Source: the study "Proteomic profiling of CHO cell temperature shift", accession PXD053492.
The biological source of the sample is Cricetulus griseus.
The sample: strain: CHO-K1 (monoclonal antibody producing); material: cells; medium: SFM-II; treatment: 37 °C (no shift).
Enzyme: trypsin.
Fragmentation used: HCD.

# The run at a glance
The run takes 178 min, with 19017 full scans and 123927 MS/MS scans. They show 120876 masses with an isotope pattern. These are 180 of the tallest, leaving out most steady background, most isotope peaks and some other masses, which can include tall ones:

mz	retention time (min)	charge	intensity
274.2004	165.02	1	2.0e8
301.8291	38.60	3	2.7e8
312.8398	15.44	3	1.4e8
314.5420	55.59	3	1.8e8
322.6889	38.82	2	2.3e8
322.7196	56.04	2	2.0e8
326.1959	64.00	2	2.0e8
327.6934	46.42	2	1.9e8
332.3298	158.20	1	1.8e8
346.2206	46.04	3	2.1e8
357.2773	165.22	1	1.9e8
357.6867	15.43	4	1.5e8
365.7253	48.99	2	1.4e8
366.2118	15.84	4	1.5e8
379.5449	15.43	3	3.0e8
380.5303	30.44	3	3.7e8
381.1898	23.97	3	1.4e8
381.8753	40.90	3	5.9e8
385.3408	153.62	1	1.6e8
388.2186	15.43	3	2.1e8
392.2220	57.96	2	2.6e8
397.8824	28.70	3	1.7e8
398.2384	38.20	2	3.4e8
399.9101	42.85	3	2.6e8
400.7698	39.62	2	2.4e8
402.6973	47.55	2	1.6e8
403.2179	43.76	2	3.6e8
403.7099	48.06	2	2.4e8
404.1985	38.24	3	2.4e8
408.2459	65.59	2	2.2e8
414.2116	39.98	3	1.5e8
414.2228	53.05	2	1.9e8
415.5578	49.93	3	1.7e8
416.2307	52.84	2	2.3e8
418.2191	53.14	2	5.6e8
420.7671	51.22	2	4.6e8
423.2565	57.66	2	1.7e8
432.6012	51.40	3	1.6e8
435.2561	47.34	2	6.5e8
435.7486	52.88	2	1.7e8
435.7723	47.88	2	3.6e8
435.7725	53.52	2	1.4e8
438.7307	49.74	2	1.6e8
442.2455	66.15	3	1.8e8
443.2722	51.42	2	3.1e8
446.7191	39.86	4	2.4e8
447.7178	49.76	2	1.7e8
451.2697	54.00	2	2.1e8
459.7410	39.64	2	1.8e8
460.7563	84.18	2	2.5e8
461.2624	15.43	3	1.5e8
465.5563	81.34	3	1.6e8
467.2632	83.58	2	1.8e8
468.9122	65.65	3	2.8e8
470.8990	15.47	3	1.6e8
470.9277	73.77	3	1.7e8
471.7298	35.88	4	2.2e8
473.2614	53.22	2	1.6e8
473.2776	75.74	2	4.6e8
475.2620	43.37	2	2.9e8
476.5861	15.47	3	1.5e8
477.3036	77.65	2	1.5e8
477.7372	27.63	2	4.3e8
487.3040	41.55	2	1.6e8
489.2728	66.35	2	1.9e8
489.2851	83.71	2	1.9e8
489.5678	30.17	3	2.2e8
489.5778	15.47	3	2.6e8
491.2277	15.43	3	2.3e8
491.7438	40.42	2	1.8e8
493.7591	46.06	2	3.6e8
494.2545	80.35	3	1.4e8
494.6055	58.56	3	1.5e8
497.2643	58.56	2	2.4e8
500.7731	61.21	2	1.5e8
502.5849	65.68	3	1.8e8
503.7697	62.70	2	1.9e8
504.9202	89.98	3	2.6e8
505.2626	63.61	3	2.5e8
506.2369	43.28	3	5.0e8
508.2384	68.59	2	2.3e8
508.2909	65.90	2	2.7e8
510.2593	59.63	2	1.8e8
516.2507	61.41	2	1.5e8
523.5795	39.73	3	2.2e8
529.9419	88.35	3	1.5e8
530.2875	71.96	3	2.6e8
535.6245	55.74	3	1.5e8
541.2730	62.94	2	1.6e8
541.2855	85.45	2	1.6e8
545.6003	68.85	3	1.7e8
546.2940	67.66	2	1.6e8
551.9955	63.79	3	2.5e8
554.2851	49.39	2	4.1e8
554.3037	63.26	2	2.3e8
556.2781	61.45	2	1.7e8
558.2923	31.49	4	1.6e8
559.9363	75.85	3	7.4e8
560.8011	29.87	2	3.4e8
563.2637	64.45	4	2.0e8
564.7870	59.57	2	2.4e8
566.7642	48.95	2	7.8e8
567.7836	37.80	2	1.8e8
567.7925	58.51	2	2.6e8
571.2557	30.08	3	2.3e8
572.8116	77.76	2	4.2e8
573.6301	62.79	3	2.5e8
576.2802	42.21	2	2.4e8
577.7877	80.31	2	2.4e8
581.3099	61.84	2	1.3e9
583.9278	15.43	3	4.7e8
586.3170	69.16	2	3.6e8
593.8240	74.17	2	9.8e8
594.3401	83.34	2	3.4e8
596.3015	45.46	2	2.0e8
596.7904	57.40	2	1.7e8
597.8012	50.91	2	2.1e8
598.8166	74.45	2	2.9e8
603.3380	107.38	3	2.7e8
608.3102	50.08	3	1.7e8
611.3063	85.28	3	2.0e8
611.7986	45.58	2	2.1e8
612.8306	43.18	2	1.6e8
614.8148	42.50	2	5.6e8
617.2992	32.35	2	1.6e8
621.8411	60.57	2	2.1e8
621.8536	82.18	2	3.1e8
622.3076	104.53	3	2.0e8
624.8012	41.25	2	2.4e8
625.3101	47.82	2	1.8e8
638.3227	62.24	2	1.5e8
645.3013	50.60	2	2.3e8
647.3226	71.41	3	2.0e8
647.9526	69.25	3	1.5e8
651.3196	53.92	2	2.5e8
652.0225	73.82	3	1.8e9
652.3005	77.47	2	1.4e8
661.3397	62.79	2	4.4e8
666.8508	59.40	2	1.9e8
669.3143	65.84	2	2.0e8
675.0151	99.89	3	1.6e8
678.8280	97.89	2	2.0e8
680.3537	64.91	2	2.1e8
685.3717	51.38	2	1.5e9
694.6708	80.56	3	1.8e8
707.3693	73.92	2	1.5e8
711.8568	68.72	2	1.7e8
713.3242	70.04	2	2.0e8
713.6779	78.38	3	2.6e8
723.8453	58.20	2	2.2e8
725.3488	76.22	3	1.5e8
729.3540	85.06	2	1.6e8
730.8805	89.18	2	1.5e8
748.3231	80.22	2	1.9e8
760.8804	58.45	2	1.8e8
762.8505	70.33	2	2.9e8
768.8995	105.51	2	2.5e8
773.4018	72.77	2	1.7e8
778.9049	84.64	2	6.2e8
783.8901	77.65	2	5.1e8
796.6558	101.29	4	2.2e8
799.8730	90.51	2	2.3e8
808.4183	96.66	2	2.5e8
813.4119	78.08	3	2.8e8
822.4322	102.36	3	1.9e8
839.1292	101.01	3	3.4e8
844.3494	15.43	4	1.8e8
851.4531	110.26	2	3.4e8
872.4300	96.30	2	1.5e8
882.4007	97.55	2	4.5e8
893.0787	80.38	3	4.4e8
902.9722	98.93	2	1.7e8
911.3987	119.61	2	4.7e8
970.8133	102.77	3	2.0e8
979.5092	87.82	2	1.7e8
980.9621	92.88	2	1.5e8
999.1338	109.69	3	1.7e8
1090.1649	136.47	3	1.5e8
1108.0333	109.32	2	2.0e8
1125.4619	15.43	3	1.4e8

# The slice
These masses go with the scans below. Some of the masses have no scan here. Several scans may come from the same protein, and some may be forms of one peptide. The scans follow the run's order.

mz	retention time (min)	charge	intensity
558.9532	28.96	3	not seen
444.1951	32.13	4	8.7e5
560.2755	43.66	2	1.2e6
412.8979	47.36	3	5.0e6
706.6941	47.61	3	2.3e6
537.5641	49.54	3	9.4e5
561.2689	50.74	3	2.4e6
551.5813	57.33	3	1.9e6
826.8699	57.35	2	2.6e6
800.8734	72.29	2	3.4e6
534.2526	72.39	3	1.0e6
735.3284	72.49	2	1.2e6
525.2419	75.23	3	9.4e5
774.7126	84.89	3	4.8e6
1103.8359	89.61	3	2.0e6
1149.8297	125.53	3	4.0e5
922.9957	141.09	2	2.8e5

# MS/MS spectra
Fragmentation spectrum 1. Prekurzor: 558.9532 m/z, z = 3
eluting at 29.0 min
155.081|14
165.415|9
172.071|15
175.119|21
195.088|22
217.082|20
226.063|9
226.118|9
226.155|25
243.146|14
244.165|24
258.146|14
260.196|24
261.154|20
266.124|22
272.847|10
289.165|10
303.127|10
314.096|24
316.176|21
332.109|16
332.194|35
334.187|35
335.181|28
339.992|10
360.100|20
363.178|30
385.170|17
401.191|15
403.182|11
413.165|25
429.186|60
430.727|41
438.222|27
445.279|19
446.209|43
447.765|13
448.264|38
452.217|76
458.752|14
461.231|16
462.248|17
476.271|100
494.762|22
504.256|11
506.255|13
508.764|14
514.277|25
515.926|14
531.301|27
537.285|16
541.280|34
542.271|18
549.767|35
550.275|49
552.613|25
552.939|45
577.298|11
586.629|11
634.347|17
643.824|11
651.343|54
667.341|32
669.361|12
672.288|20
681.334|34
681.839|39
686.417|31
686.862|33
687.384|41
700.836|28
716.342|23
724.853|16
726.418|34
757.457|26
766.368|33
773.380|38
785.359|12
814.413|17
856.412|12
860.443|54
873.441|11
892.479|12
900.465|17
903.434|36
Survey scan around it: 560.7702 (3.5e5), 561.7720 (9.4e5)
Candidate sequences:
1. KPSPGEAFPEKETTR isolated at M+1 [high, 99%]
Source protein: Nucleolar protein 8 (Nol8, G3HP25)
Peak identities:
175.119 → y1
226.155 → b2
430.727 → y7^2
504.256 → y8^2
506.255 → y4
552.613 → parent-H2O^3
552.939 → parent-NH3^3
634.347 → y5
667.341 → b7
681.334 → y12^2
681.839 → y12^2 isotope
716.342 → y13-NH3^2
724.853 → y13^2
773.380 → y14^2
814.413 → b8
860.443 → y7

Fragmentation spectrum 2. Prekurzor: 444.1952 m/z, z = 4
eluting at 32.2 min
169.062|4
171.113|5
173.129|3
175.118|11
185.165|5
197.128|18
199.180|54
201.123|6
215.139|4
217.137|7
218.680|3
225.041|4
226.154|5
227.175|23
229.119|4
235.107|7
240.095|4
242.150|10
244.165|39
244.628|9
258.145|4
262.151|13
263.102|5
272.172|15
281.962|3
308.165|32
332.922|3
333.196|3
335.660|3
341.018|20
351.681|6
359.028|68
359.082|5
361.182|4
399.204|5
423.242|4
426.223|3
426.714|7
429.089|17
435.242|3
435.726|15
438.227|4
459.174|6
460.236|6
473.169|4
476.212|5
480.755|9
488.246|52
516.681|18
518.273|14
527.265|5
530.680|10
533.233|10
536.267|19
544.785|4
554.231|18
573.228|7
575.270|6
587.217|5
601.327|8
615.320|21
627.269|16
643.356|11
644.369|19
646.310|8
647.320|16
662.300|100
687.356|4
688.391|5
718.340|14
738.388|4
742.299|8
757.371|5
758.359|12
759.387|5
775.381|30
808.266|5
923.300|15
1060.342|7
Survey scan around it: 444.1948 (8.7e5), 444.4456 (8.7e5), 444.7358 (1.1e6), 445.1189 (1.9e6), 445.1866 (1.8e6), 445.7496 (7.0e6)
Candidate sequences:
1. IDC(+57.02)DRDTC(+57.02)HLPESR [fairly high, 90%]
Source protein: Nucleolar protein 8 (Nol8, G3HP25)
Peak identities:
175.118 → y1
201.123 → a2
229.119 → b2
244.628 → y4^2
262.151 → y2
361.182 → y6-NH3^2
488.246 → y4
554.231 → y13^3
587.217 → b9^2
601.327 → y5
738.388 → y6

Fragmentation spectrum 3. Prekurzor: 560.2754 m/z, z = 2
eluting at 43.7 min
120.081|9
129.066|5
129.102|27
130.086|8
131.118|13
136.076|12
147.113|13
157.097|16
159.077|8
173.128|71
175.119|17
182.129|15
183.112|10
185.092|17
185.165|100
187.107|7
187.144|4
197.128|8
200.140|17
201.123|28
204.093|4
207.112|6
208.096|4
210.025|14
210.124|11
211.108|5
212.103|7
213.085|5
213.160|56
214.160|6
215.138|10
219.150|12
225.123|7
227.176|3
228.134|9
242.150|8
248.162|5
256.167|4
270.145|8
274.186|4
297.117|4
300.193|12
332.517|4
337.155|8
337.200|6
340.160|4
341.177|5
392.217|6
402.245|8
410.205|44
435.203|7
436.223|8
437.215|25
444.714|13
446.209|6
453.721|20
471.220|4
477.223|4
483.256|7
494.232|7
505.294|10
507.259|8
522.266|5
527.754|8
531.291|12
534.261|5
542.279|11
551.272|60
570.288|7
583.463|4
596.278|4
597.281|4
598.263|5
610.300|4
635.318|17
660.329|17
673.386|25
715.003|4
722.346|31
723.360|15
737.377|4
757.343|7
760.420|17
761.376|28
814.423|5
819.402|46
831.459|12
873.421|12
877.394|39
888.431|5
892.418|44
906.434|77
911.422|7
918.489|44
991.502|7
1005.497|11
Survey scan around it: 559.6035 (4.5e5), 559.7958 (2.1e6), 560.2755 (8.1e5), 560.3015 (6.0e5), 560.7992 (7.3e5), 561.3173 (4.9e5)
Candidate sequences:
1. QVMTEELNR [high, 99%]
Source protein: Kinesin-like protein (Kif23, G3H3R6)
Peak identities:
175.119 → y1
200.140 → a2
210.124 → b2-H2O
211.108 → b2-NH3
228.134 → b2
402.245 → y3
531.291 → y4
551.272 → parent-H2O^2
660.329 → y5
761.376 → y6
892.418 → y7

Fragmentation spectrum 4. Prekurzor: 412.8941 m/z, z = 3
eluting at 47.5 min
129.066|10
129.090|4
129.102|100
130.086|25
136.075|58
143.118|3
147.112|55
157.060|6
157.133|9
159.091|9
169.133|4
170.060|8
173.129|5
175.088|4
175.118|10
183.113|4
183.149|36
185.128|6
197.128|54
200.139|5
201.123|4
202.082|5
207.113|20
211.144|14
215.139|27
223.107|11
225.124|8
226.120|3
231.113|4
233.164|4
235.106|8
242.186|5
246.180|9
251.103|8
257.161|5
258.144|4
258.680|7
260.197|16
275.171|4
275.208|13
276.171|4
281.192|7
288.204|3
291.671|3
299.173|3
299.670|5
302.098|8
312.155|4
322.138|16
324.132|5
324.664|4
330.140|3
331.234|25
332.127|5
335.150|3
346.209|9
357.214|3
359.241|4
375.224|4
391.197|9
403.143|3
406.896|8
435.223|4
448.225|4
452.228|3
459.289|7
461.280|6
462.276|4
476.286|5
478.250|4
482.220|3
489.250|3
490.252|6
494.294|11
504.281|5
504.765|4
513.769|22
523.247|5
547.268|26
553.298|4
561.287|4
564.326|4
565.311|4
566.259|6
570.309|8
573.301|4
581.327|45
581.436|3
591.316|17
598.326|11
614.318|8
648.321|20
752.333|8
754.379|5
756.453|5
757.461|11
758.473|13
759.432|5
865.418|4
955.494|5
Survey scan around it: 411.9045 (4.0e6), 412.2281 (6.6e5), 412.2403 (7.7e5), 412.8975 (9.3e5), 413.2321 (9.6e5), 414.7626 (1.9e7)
Candidate sequences:
1. PLAGNSVHADKK [fairly high, 95%]
Source protein: Oligoribonuclease, mitochondrial (Rexo2, G3I230)
Peak identities:
129.102 → y1-H2O
130.086 → y1-NH3
147.112 → y1
183.149 → a2
211.144 → b2
275.208 → y2
299.670 → y5^2
324.132 → int HAD
330.140 → int AGNS
406.896 → parent-H2O^3
478.250 → y9^2
504.765 → y10-H2O^2
513.769 → y10^2
523.247 → b6-NH3
570.309 → y11^2
598.326 → y5
955.494 → y9
Probably co-isolated: LKYALTGDEVK, charge 3, m/z 412.90; its peaks: b2 242.186, y2 246.180, y3 375.224, b4 476.286, y4 490.252, y5 547.268, y6 648.321

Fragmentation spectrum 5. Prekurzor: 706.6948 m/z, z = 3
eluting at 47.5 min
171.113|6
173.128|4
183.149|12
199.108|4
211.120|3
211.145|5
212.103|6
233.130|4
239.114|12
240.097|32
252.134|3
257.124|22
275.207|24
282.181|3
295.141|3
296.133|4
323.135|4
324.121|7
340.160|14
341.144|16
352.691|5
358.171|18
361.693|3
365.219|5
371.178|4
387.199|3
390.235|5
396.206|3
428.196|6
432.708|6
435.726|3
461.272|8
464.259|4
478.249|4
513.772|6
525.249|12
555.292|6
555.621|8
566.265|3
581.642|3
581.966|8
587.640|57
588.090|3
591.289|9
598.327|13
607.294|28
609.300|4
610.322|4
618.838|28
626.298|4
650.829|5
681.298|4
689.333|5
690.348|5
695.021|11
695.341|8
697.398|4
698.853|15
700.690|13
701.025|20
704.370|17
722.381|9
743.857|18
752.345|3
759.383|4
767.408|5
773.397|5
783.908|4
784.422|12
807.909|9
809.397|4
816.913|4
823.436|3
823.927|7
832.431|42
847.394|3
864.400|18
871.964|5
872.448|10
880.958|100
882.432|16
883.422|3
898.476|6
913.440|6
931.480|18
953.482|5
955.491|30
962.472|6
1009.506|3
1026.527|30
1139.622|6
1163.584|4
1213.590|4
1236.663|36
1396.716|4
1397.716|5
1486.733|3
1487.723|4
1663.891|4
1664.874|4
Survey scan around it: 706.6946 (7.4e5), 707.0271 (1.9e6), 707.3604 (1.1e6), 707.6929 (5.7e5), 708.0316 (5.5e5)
Compared with scan 4, the neutral mass is about 881.40 Da heavier. Recurring here: scan 4's y2, y5, y9, y9^2 and y10^2.
Candidate sequences:
1. QQTPPGLC(+57.02)PLAGNSVHADKK [high, 99%]
Source protein: Oligoribonuclease, mitochondrial (Rexo2, G3I230)
Peak identities:
171.113 → int GL
183.149 → int PL-CO
199.108 → int TP
211.145 → int PL
239.114 → b2-H2O
240.097 → b2-NH3
252.134 → int PPG
257.124 → b2
275.207 → y2
282.181 → int PLA
340.160 → b3-H2O
341.144 → b3-NH3
358.171 → b3
365.219 → int PPGL
390.235 → y3
428.196 → int PGLC(+57.02)
461.272 → y4
478.249 → y9^2
513.772 → y10^2
525.249 → int PPGLC(+57.02)
587.640 → y17^3
591.289 → b6-H2O
598.327 → y5
609.300 → b6
610.322 → y12-NH3^2
618.838 → y12^2
690.348 → y13-NH3^2
697.398 → y6
698.853 → y13^2
700.690 → parent-H2O^3
701.025 → parent-NH3^3
704.370 → b7-H2O
722.381 → b7
767.408 → y7-NH3
783.908 → y15^2
784.422 → y7
823.436 → y16-H2O^2
823.927 → y16-NH3^2
832.431 → y16^2
864.400 → b8-H2O
871.964 → y17-H2O^2
872.448 → y17-NH3^2
880.958 → y17^2
898.476 → y8
913.440 → b18-H2O^2
931.480 → y18^2
955.491 → y9
1009.506 → y10-NH3
1026.527 → y10
1139.622 → y11
1163.584 → b11
1236.663 → y12
1396.716 → y13
1397.716 → y13 isotope

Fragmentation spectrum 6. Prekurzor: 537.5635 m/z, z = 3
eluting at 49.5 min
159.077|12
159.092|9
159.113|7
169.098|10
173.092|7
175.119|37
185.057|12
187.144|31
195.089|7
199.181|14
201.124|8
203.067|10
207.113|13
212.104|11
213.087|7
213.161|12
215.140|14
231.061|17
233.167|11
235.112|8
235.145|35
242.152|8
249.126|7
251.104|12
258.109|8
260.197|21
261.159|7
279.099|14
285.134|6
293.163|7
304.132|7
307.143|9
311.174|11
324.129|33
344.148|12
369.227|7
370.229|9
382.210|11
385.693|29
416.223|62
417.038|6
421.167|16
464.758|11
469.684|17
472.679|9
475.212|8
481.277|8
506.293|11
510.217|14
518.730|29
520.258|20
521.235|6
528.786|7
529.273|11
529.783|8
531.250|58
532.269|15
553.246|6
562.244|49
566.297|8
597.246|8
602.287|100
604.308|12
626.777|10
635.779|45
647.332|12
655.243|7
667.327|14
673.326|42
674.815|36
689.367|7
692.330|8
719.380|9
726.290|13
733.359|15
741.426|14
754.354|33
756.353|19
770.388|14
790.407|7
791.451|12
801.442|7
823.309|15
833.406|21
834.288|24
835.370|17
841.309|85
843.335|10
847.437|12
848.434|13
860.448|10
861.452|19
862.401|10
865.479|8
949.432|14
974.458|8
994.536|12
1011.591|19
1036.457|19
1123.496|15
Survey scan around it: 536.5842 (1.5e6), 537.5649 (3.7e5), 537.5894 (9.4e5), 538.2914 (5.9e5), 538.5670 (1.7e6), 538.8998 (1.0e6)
Candidate sequences:
1. DAHWSEDPAADSRGP [high, 99%]
Source protein: ADP-ribose pyrophosphatase, mitochondrial (Nudt9, G3IGY6)
Peak identities:
159.077 → a2
159.092 → W immonium
173.092 → y2
258.109 → int AAD
324.129 → b3
385.693 → y8^2
416.223 → y4
421.167 → b7^2
469.684 → b8^2
510.217 → b4
531.250 → y5
597.246 → b5
602.287 → y6
635.779 → y12-NH3^2
673.326 → y7
726.290 → b6
770.388 → y8
823.309 → b7-H2O
841.309 → b7

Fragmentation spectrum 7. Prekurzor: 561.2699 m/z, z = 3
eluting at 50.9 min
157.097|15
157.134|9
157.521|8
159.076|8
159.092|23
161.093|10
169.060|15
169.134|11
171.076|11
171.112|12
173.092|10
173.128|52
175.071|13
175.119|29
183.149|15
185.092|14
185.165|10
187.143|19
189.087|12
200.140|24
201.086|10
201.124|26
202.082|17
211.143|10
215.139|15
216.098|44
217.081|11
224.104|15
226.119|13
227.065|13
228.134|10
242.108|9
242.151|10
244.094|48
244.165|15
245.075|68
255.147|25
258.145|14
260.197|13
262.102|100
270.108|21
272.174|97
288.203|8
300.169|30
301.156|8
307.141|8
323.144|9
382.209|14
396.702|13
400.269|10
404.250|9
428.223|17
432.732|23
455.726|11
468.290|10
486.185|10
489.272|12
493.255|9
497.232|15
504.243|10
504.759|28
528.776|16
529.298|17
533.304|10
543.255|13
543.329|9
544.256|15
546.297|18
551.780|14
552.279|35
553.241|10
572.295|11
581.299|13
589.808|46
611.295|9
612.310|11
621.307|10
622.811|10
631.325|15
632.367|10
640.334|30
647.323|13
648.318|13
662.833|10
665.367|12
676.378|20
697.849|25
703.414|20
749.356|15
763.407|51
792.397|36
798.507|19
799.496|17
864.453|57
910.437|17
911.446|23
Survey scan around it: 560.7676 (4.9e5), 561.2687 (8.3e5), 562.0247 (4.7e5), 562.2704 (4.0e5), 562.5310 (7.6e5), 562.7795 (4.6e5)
Candidate sequences:
1. EGTDTSNITSFEKPR [high, 99%]
Source protein: Nucleolar protein 8 (Nol8, G3HP25)
Peak identities:
159.076 → a2
169.060 → b2-H2O
175.119 → y1
255.147 → y2-NH3
270.108 → b3-H2O
272.174 → y2
382.209 → y6^2
400.269 → y3
432.732 → y7^2
486.185 → b5-H2O
489.272 → y8^2
546.297 → y9^2
581.299 → y10-NH3^2
589.808 → y10^2
631.325 → y11-H2O^2
640.334 → y11^2
676.378 → y5
697.849 → y12^2
763.407 → y6
864.453 → y7

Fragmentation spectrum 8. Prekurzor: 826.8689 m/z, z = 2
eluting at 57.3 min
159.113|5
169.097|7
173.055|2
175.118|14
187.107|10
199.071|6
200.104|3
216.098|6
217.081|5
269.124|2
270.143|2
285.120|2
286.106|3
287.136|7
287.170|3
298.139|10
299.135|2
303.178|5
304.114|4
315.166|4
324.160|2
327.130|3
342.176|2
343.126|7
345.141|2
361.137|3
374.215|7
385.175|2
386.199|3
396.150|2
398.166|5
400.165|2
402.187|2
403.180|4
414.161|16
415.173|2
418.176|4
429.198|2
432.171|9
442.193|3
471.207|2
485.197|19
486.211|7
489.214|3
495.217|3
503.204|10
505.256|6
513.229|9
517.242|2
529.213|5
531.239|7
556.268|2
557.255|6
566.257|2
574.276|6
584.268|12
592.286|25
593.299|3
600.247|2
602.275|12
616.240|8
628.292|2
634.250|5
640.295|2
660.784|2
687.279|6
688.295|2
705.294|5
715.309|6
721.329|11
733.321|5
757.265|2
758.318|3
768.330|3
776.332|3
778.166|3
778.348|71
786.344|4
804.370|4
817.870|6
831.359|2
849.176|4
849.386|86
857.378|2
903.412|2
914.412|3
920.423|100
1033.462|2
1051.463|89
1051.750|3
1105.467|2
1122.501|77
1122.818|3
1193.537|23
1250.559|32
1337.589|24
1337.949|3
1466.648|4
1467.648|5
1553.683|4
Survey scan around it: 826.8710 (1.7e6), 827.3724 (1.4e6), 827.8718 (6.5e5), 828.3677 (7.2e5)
Candidate sequences:
1. VSESGAAMAAGESMAQR [high, 99%]
Source protein: Oligoribonuclease, mitochondrial (Rexo2, G3I230)
Peak identities:
159.113 → a2
169.097 → b2-H2O
175.118 → y1
187.107 → b2
199.071 → int SE-H2O
200.104 → int AQ
216.098 → int SGA
217.081 → int SE
287.136 → int SGAA
298.139 → b3-H2O
303.178 → y2
304.114 → int SES
345.141 → int ESGA
361.137 → int SESG
374.215 → y3
385.175 → b4-H2O
403.180 → b4
418.176 → int SMAQ
442.193 → b5-H2O
505.256 → y4
513.229 → b6-H2O
531.239 → b6
574.276 → y5-H2O
584.268 → b7-H2O
592.286 → y5
602.275 → b7
660.784 → y14-NH3^2
715.309 → b8-H2O
721.329 → y6
733.321 → b8
768.330 → y16-H2O^2
778.348 → y7
786.344 → b9-H2O
817.870 → parent-H2O^2
849.386 → y8
857.378 → b10-H2O
920.423 → y9
1033.462 → y10-H2O
1051.463 → y10
1105.467 → y11-NH3
1122.501 → y11
1193.537 → y12
1250.559 → y13
1337.589 → y14

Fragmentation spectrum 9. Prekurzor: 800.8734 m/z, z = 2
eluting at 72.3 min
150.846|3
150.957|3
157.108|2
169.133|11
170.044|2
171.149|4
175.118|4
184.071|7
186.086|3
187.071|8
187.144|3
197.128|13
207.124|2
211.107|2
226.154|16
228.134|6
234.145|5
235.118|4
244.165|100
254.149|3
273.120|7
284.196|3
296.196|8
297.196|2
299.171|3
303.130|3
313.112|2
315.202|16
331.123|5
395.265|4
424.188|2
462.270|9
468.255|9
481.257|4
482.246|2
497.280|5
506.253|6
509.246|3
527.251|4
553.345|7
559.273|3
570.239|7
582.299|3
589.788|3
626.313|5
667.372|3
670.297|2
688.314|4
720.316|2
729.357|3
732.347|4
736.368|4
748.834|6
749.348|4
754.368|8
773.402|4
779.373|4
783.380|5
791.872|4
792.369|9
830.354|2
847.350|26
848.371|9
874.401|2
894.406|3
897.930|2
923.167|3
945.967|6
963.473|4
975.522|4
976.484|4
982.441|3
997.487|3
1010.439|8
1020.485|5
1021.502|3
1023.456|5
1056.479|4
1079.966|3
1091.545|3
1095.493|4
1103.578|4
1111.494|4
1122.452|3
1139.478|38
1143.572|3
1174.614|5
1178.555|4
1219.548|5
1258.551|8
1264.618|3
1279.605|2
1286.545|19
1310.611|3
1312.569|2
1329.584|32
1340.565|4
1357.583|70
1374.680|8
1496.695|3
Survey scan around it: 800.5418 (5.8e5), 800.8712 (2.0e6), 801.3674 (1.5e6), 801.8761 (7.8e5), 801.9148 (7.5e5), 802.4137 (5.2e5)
Candidate sequences:
1. RWYPEDYEFAPK [high, 99%]
Source protein: Oligoribonuclease, mitochondrial (Rexo2, G3I230)
Peak identities:
226.154 → y2-H2O
244.165 → y2
315.202 → y3
424.188 → b6^2
462.270 → y4
506.253 → b3
570.239 → b8^2
670.297 → b10-H2O^2
732.347 → b5
736.368 → y6-H2O
754.368 → y6
791.872 → parent-H2O^2
792.369 → parent-NH3^2
830.354 → b6-NH3
982.441 → a7
1010.439 → b7
1095.493 → y9
1122.452 → b8-NH3
1139.478 → b8
1258.551 → y10
1286.545 → b9
1329.584 → a10
1340.565 → b10-NH3
1357.583 → b10
Probably co-isolated: VQAEAQQPVFDTLR, charge 2, m/z 801.41; its peaks: y1 175.118, b2 228.134, b3 299.171, y8 975.522, y9 1103.578, y10 1174.614

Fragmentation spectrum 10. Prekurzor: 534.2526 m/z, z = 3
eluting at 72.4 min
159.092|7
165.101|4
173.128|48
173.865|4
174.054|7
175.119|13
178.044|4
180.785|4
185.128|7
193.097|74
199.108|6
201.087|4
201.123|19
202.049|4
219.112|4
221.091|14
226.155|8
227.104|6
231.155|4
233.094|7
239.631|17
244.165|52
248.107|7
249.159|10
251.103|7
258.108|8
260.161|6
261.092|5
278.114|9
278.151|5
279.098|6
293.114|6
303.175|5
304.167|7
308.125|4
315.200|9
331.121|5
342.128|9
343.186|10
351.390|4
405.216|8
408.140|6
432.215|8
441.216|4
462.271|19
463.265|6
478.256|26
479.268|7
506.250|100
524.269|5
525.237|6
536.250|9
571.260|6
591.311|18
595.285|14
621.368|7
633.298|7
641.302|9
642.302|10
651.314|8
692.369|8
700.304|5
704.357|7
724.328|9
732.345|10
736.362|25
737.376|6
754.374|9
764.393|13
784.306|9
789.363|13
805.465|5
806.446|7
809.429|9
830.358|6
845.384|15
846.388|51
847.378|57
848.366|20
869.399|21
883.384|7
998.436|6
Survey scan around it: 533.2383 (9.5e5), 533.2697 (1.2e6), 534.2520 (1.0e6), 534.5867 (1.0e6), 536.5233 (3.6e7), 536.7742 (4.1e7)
The same neutral mass as scan 9, at another charge and at about the same time. Recurring here: scan 9's b3, b5, y2, y3, y4 and y6.
Candidate sequences:
1. RWYPEDYEFAPK [high, 99%]
Source protein: Oligoribonuclease, mitochondrial (Rexo2, G3I230)
Peak identities:
159.092 → W immonium
226.155 → y2-H2O
244.165 → y2
315.200 → y3
342.128 → int PED
343.186 → b2
408.140 → int EDY
462.271 → y4
478.256 → a3
506.250 → b3
591.311 → y5
732.345 → b5
736.362 → y6-H2O
754.374 → y6
847.378 → b6
869.399 → y7
998.436 → y8

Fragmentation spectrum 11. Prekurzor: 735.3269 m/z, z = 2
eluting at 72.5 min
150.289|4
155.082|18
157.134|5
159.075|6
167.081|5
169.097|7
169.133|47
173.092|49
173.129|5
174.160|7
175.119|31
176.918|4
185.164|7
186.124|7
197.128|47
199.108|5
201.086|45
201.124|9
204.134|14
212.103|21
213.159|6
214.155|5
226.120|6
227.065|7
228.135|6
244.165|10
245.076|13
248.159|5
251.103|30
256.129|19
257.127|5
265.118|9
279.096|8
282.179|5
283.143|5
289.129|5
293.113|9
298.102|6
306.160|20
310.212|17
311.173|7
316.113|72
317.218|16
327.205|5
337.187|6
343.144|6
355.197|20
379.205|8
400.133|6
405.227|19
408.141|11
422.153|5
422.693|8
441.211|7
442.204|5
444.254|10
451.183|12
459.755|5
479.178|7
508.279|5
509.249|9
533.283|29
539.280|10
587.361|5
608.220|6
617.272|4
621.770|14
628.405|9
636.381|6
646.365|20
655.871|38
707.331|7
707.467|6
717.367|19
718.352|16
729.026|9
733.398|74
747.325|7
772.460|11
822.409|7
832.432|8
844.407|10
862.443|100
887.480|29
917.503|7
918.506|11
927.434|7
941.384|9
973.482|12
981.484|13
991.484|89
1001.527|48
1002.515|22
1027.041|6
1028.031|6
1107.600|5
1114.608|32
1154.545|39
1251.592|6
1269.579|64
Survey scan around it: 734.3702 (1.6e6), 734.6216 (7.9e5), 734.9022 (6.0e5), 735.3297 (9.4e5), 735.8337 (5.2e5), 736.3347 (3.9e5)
Candidate sequences:
1. AEDYEESLQVMR [high, 99%]
Source protein: Kinesin-like protein (Kif23, G3H3R6)
Peak identities:
173.092 → a2
173.129 → int SL-CO
175.119 → y1
201.086 → b2
201.124 → int SL
227.065 → int ED-H2O
228.135 → int QV
245.076 → int ED
251.103 → int DY-CO
265.118 → int YE-CO
279.096 → int DY
289.129 → y2-NH3
293.113 → int YE
298.102 → b3-H2O
306.160 → y2
316.113 → b3
405.227 → y3
408.141 → int EDY
422.153 → int YEE
451.183 → a4
479.178 → b4
533.283 → y4
608.220 → b5
646.365 → y5
733.398 → y6
862.443 → y7
973.482 → y8-H2O
991.484 → y8
1154.545 → y9
1269.579 → y10

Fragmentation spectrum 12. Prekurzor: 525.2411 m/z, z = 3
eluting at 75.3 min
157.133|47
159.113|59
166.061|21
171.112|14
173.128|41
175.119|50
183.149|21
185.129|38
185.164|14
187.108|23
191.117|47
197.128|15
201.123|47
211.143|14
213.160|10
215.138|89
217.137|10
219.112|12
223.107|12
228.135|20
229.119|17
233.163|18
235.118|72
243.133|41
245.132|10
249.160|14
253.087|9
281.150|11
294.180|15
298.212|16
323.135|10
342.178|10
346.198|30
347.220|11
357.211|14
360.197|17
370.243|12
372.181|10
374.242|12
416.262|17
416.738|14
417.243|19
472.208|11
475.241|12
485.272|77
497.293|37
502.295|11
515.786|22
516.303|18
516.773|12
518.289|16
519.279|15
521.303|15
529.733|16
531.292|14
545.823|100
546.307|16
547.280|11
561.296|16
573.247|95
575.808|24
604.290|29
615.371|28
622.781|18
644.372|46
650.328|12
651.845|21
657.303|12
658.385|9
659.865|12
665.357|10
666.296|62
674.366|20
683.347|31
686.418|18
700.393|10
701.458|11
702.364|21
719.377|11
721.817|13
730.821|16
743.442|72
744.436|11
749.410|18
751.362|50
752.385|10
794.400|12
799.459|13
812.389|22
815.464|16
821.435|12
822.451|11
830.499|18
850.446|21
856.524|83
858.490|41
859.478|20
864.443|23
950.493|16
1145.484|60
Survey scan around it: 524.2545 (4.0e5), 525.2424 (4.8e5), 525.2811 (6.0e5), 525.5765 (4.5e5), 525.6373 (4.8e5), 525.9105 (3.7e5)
Candidate sequences:
1. LESVSDMEHELER [high, 99%]
Source protein: Active breakpoint cluster region-related protein (Abr, A0A9J7GF21)
Peak identities:
175.119 → y1
215.138 → a2
243.133 → b2
342.178 → y5^2
417.243 → y3
529.733 → y8^2
573.247 → y9^2
622.781 → y10^2
666.296 → y11^2
683.347 → y5
721.817 → y12-H2O^2
730.821 → y12^2
812.389 → y6
1145.484 → y9
Probably co-isolated: AGKLDPHLVLDQLR, charge 3, m/z 525.64; its peaks: b4 370.243, y3 416.262, b5 485.272, y4 531.292, y5 644.372, y6 743.442, y7 856.524

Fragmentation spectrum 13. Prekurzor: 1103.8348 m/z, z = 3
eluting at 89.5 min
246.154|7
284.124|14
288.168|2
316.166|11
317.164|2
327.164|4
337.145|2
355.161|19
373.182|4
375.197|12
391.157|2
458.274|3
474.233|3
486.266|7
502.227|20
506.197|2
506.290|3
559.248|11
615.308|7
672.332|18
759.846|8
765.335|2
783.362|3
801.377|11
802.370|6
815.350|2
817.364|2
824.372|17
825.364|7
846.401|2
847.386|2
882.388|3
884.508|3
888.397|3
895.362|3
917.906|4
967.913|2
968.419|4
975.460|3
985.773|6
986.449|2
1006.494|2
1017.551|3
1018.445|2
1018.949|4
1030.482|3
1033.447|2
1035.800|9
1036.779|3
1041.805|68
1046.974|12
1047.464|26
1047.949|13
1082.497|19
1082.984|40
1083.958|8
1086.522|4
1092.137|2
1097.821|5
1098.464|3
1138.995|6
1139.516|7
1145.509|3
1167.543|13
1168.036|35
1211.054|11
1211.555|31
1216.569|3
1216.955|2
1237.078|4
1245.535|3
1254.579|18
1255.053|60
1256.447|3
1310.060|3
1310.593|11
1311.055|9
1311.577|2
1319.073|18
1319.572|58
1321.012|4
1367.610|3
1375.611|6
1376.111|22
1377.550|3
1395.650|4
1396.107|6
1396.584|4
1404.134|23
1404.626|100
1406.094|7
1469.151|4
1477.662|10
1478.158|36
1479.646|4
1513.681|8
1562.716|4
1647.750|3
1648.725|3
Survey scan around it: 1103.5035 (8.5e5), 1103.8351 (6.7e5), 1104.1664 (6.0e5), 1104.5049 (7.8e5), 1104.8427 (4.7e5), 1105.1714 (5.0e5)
Candidate sequences: no confident match

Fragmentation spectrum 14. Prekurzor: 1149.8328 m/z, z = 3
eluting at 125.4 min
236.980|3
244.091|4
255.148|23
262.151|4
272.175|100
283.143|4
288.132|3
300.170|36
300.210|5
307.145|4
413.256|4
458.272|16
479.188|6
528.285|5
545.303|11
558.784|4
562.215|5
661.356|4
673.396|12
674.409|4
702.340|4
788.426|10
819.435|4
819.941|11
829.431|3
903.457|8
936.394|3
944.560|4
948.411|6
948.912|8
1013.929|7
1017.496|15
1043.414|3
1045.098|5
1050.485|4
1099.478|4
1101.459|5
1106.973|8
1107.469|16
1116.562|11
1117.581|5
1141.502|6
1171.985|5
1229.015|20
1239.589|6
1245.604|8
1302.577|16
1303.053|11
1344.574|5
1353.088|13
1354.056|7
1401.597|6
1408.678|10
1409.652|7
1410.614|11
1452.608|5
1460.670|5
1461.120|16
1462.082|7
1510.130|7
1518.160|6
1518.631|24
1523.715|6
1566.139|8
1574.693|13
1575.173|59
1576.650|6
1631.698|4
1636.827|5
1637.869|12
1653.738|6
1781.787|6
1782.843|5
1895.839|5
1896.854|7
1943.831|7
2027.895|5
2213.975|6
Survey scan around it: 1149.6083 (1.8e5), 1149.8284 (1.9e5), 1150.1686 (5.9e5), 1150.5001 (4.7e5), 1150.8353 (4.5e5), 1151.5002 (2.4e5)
Candidate sequences:
1. WILDTDTFNEWMNEEDYEVNDDKSPVSR [high, 99%]
Source protein: SWI/SNF complex subunit SMARCC2 isoform X20 (Smarcc2, A0A9J7J9G1)
Peak identities:
244.091 → int NE
262.151 → y2
272.175 → a2
300.170 → b2
413.256 → b3
458.272 → y4
528.285 → b4
545.303 → y5
558.784 → y10^2
673.396 → y6
788.426 → y7
903.457 → y8
948.411 → y16^2
948.912 → y16^2 isotope
1013.929 → y17^2
1017.496 → y9
1106.973 → y18^2
1107.469 → y18^2 isotope
1116.562 → y10
1245.604 → y11
1401.597 → y23-NH3^2
1408.678 → y12
1523.715 → y13
1566.139 → y26-NH3^2
1574.693 → y26^2
1781.787 → y15
1895.839 → y16
1896.854 → y16 isotope

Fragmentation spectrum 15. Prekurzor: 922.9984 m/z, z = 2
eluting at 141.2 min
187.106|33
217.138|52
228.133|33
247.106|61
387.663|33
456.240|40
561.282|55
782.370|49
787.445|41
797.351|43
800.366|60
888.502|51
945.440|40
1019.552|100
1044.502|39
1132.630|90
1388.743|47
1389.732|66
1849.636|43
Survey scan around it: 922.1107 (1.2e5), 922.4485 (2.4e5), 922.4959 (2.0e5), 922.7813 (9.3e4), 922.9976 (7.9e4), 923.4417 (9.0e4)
Candidate sequences:
1. VDLQQQIMTILDELGK isolated at M+1 [fairly high, 90%]
Source protein: Alpha-tubulin N-acetyltransferase 1 (Atat1, A0A9J7H757)
Peak identities:
187.106 → a2
456.240 → b4
561.282 → y5
787.445 → y7
888.502 → y8
1019.552 → y9
1132.630 → y10
1388.743 → y12

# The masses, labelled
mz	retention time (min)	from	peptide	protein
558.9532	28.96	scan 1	KPSPGEAFPEKETTR isolated at M+1	Nol8
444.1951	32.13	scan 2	IDC(+57.02)DRDTC(+57.02)HLPESR	Nol8
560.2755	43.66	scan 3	QVMTEELNR	Kif23
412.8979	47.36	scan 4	PLAGNSVHADKK	Rexo2
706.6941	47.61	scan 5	QQTPPGLC(+57.02)PLAGNSVHADKK	Rexo2
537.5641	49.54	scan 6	DAHWSEDPAADSRGP	Nudt9
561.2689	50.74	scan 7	EGTDTSNITSFEKPR	Nol8
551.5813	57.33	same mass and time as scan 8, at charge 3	VSESGAAMAAGESMAQR	Rexo2
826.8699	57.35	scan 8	VSESGAAMAAGESMAQR	Rexo2
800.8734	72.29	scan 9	RWYPEDYEFAPK	Rexo2
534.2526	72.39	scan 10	RWYPEDYEFAPK	Rexo2
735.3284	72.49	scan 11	AEDYEESLQVMR	Kif23
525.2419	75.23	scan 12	LESVSDMEHELER	Abr
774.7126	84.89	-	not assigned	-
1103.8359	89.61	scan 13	not assigned	-
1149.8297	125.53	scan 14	WILDTDTFNEWMNEEDYEVNDDKSPVSR	Smarcc2
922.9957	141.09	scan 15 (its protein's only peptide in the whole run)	VDLQQQIMTILDELGK isolated at M+1	Atat1 (rests on one peptide)

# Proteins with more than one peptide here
- Scans 1, 2 and 7: 3 peptides of Nucleolar protein 8 (Nol8, G3HP25). These scans cover residues 672-685, 691-705 and 1089-1103 of its 1158 residues.
- Scans 3 and 11: 2 peptides of Kinesin-like protein (Kif23, G3H3R6). These scans cover residues 431-442 and 524-532 of its 967 residues.
- Scans 4, 5, 8, 9 and 10: 4 peptides of Oligoribonuclease, mitochondrial (Rexo2, G3I230). These scans cover residues 26-42, 130-149 and 178-189 of its 237 residues.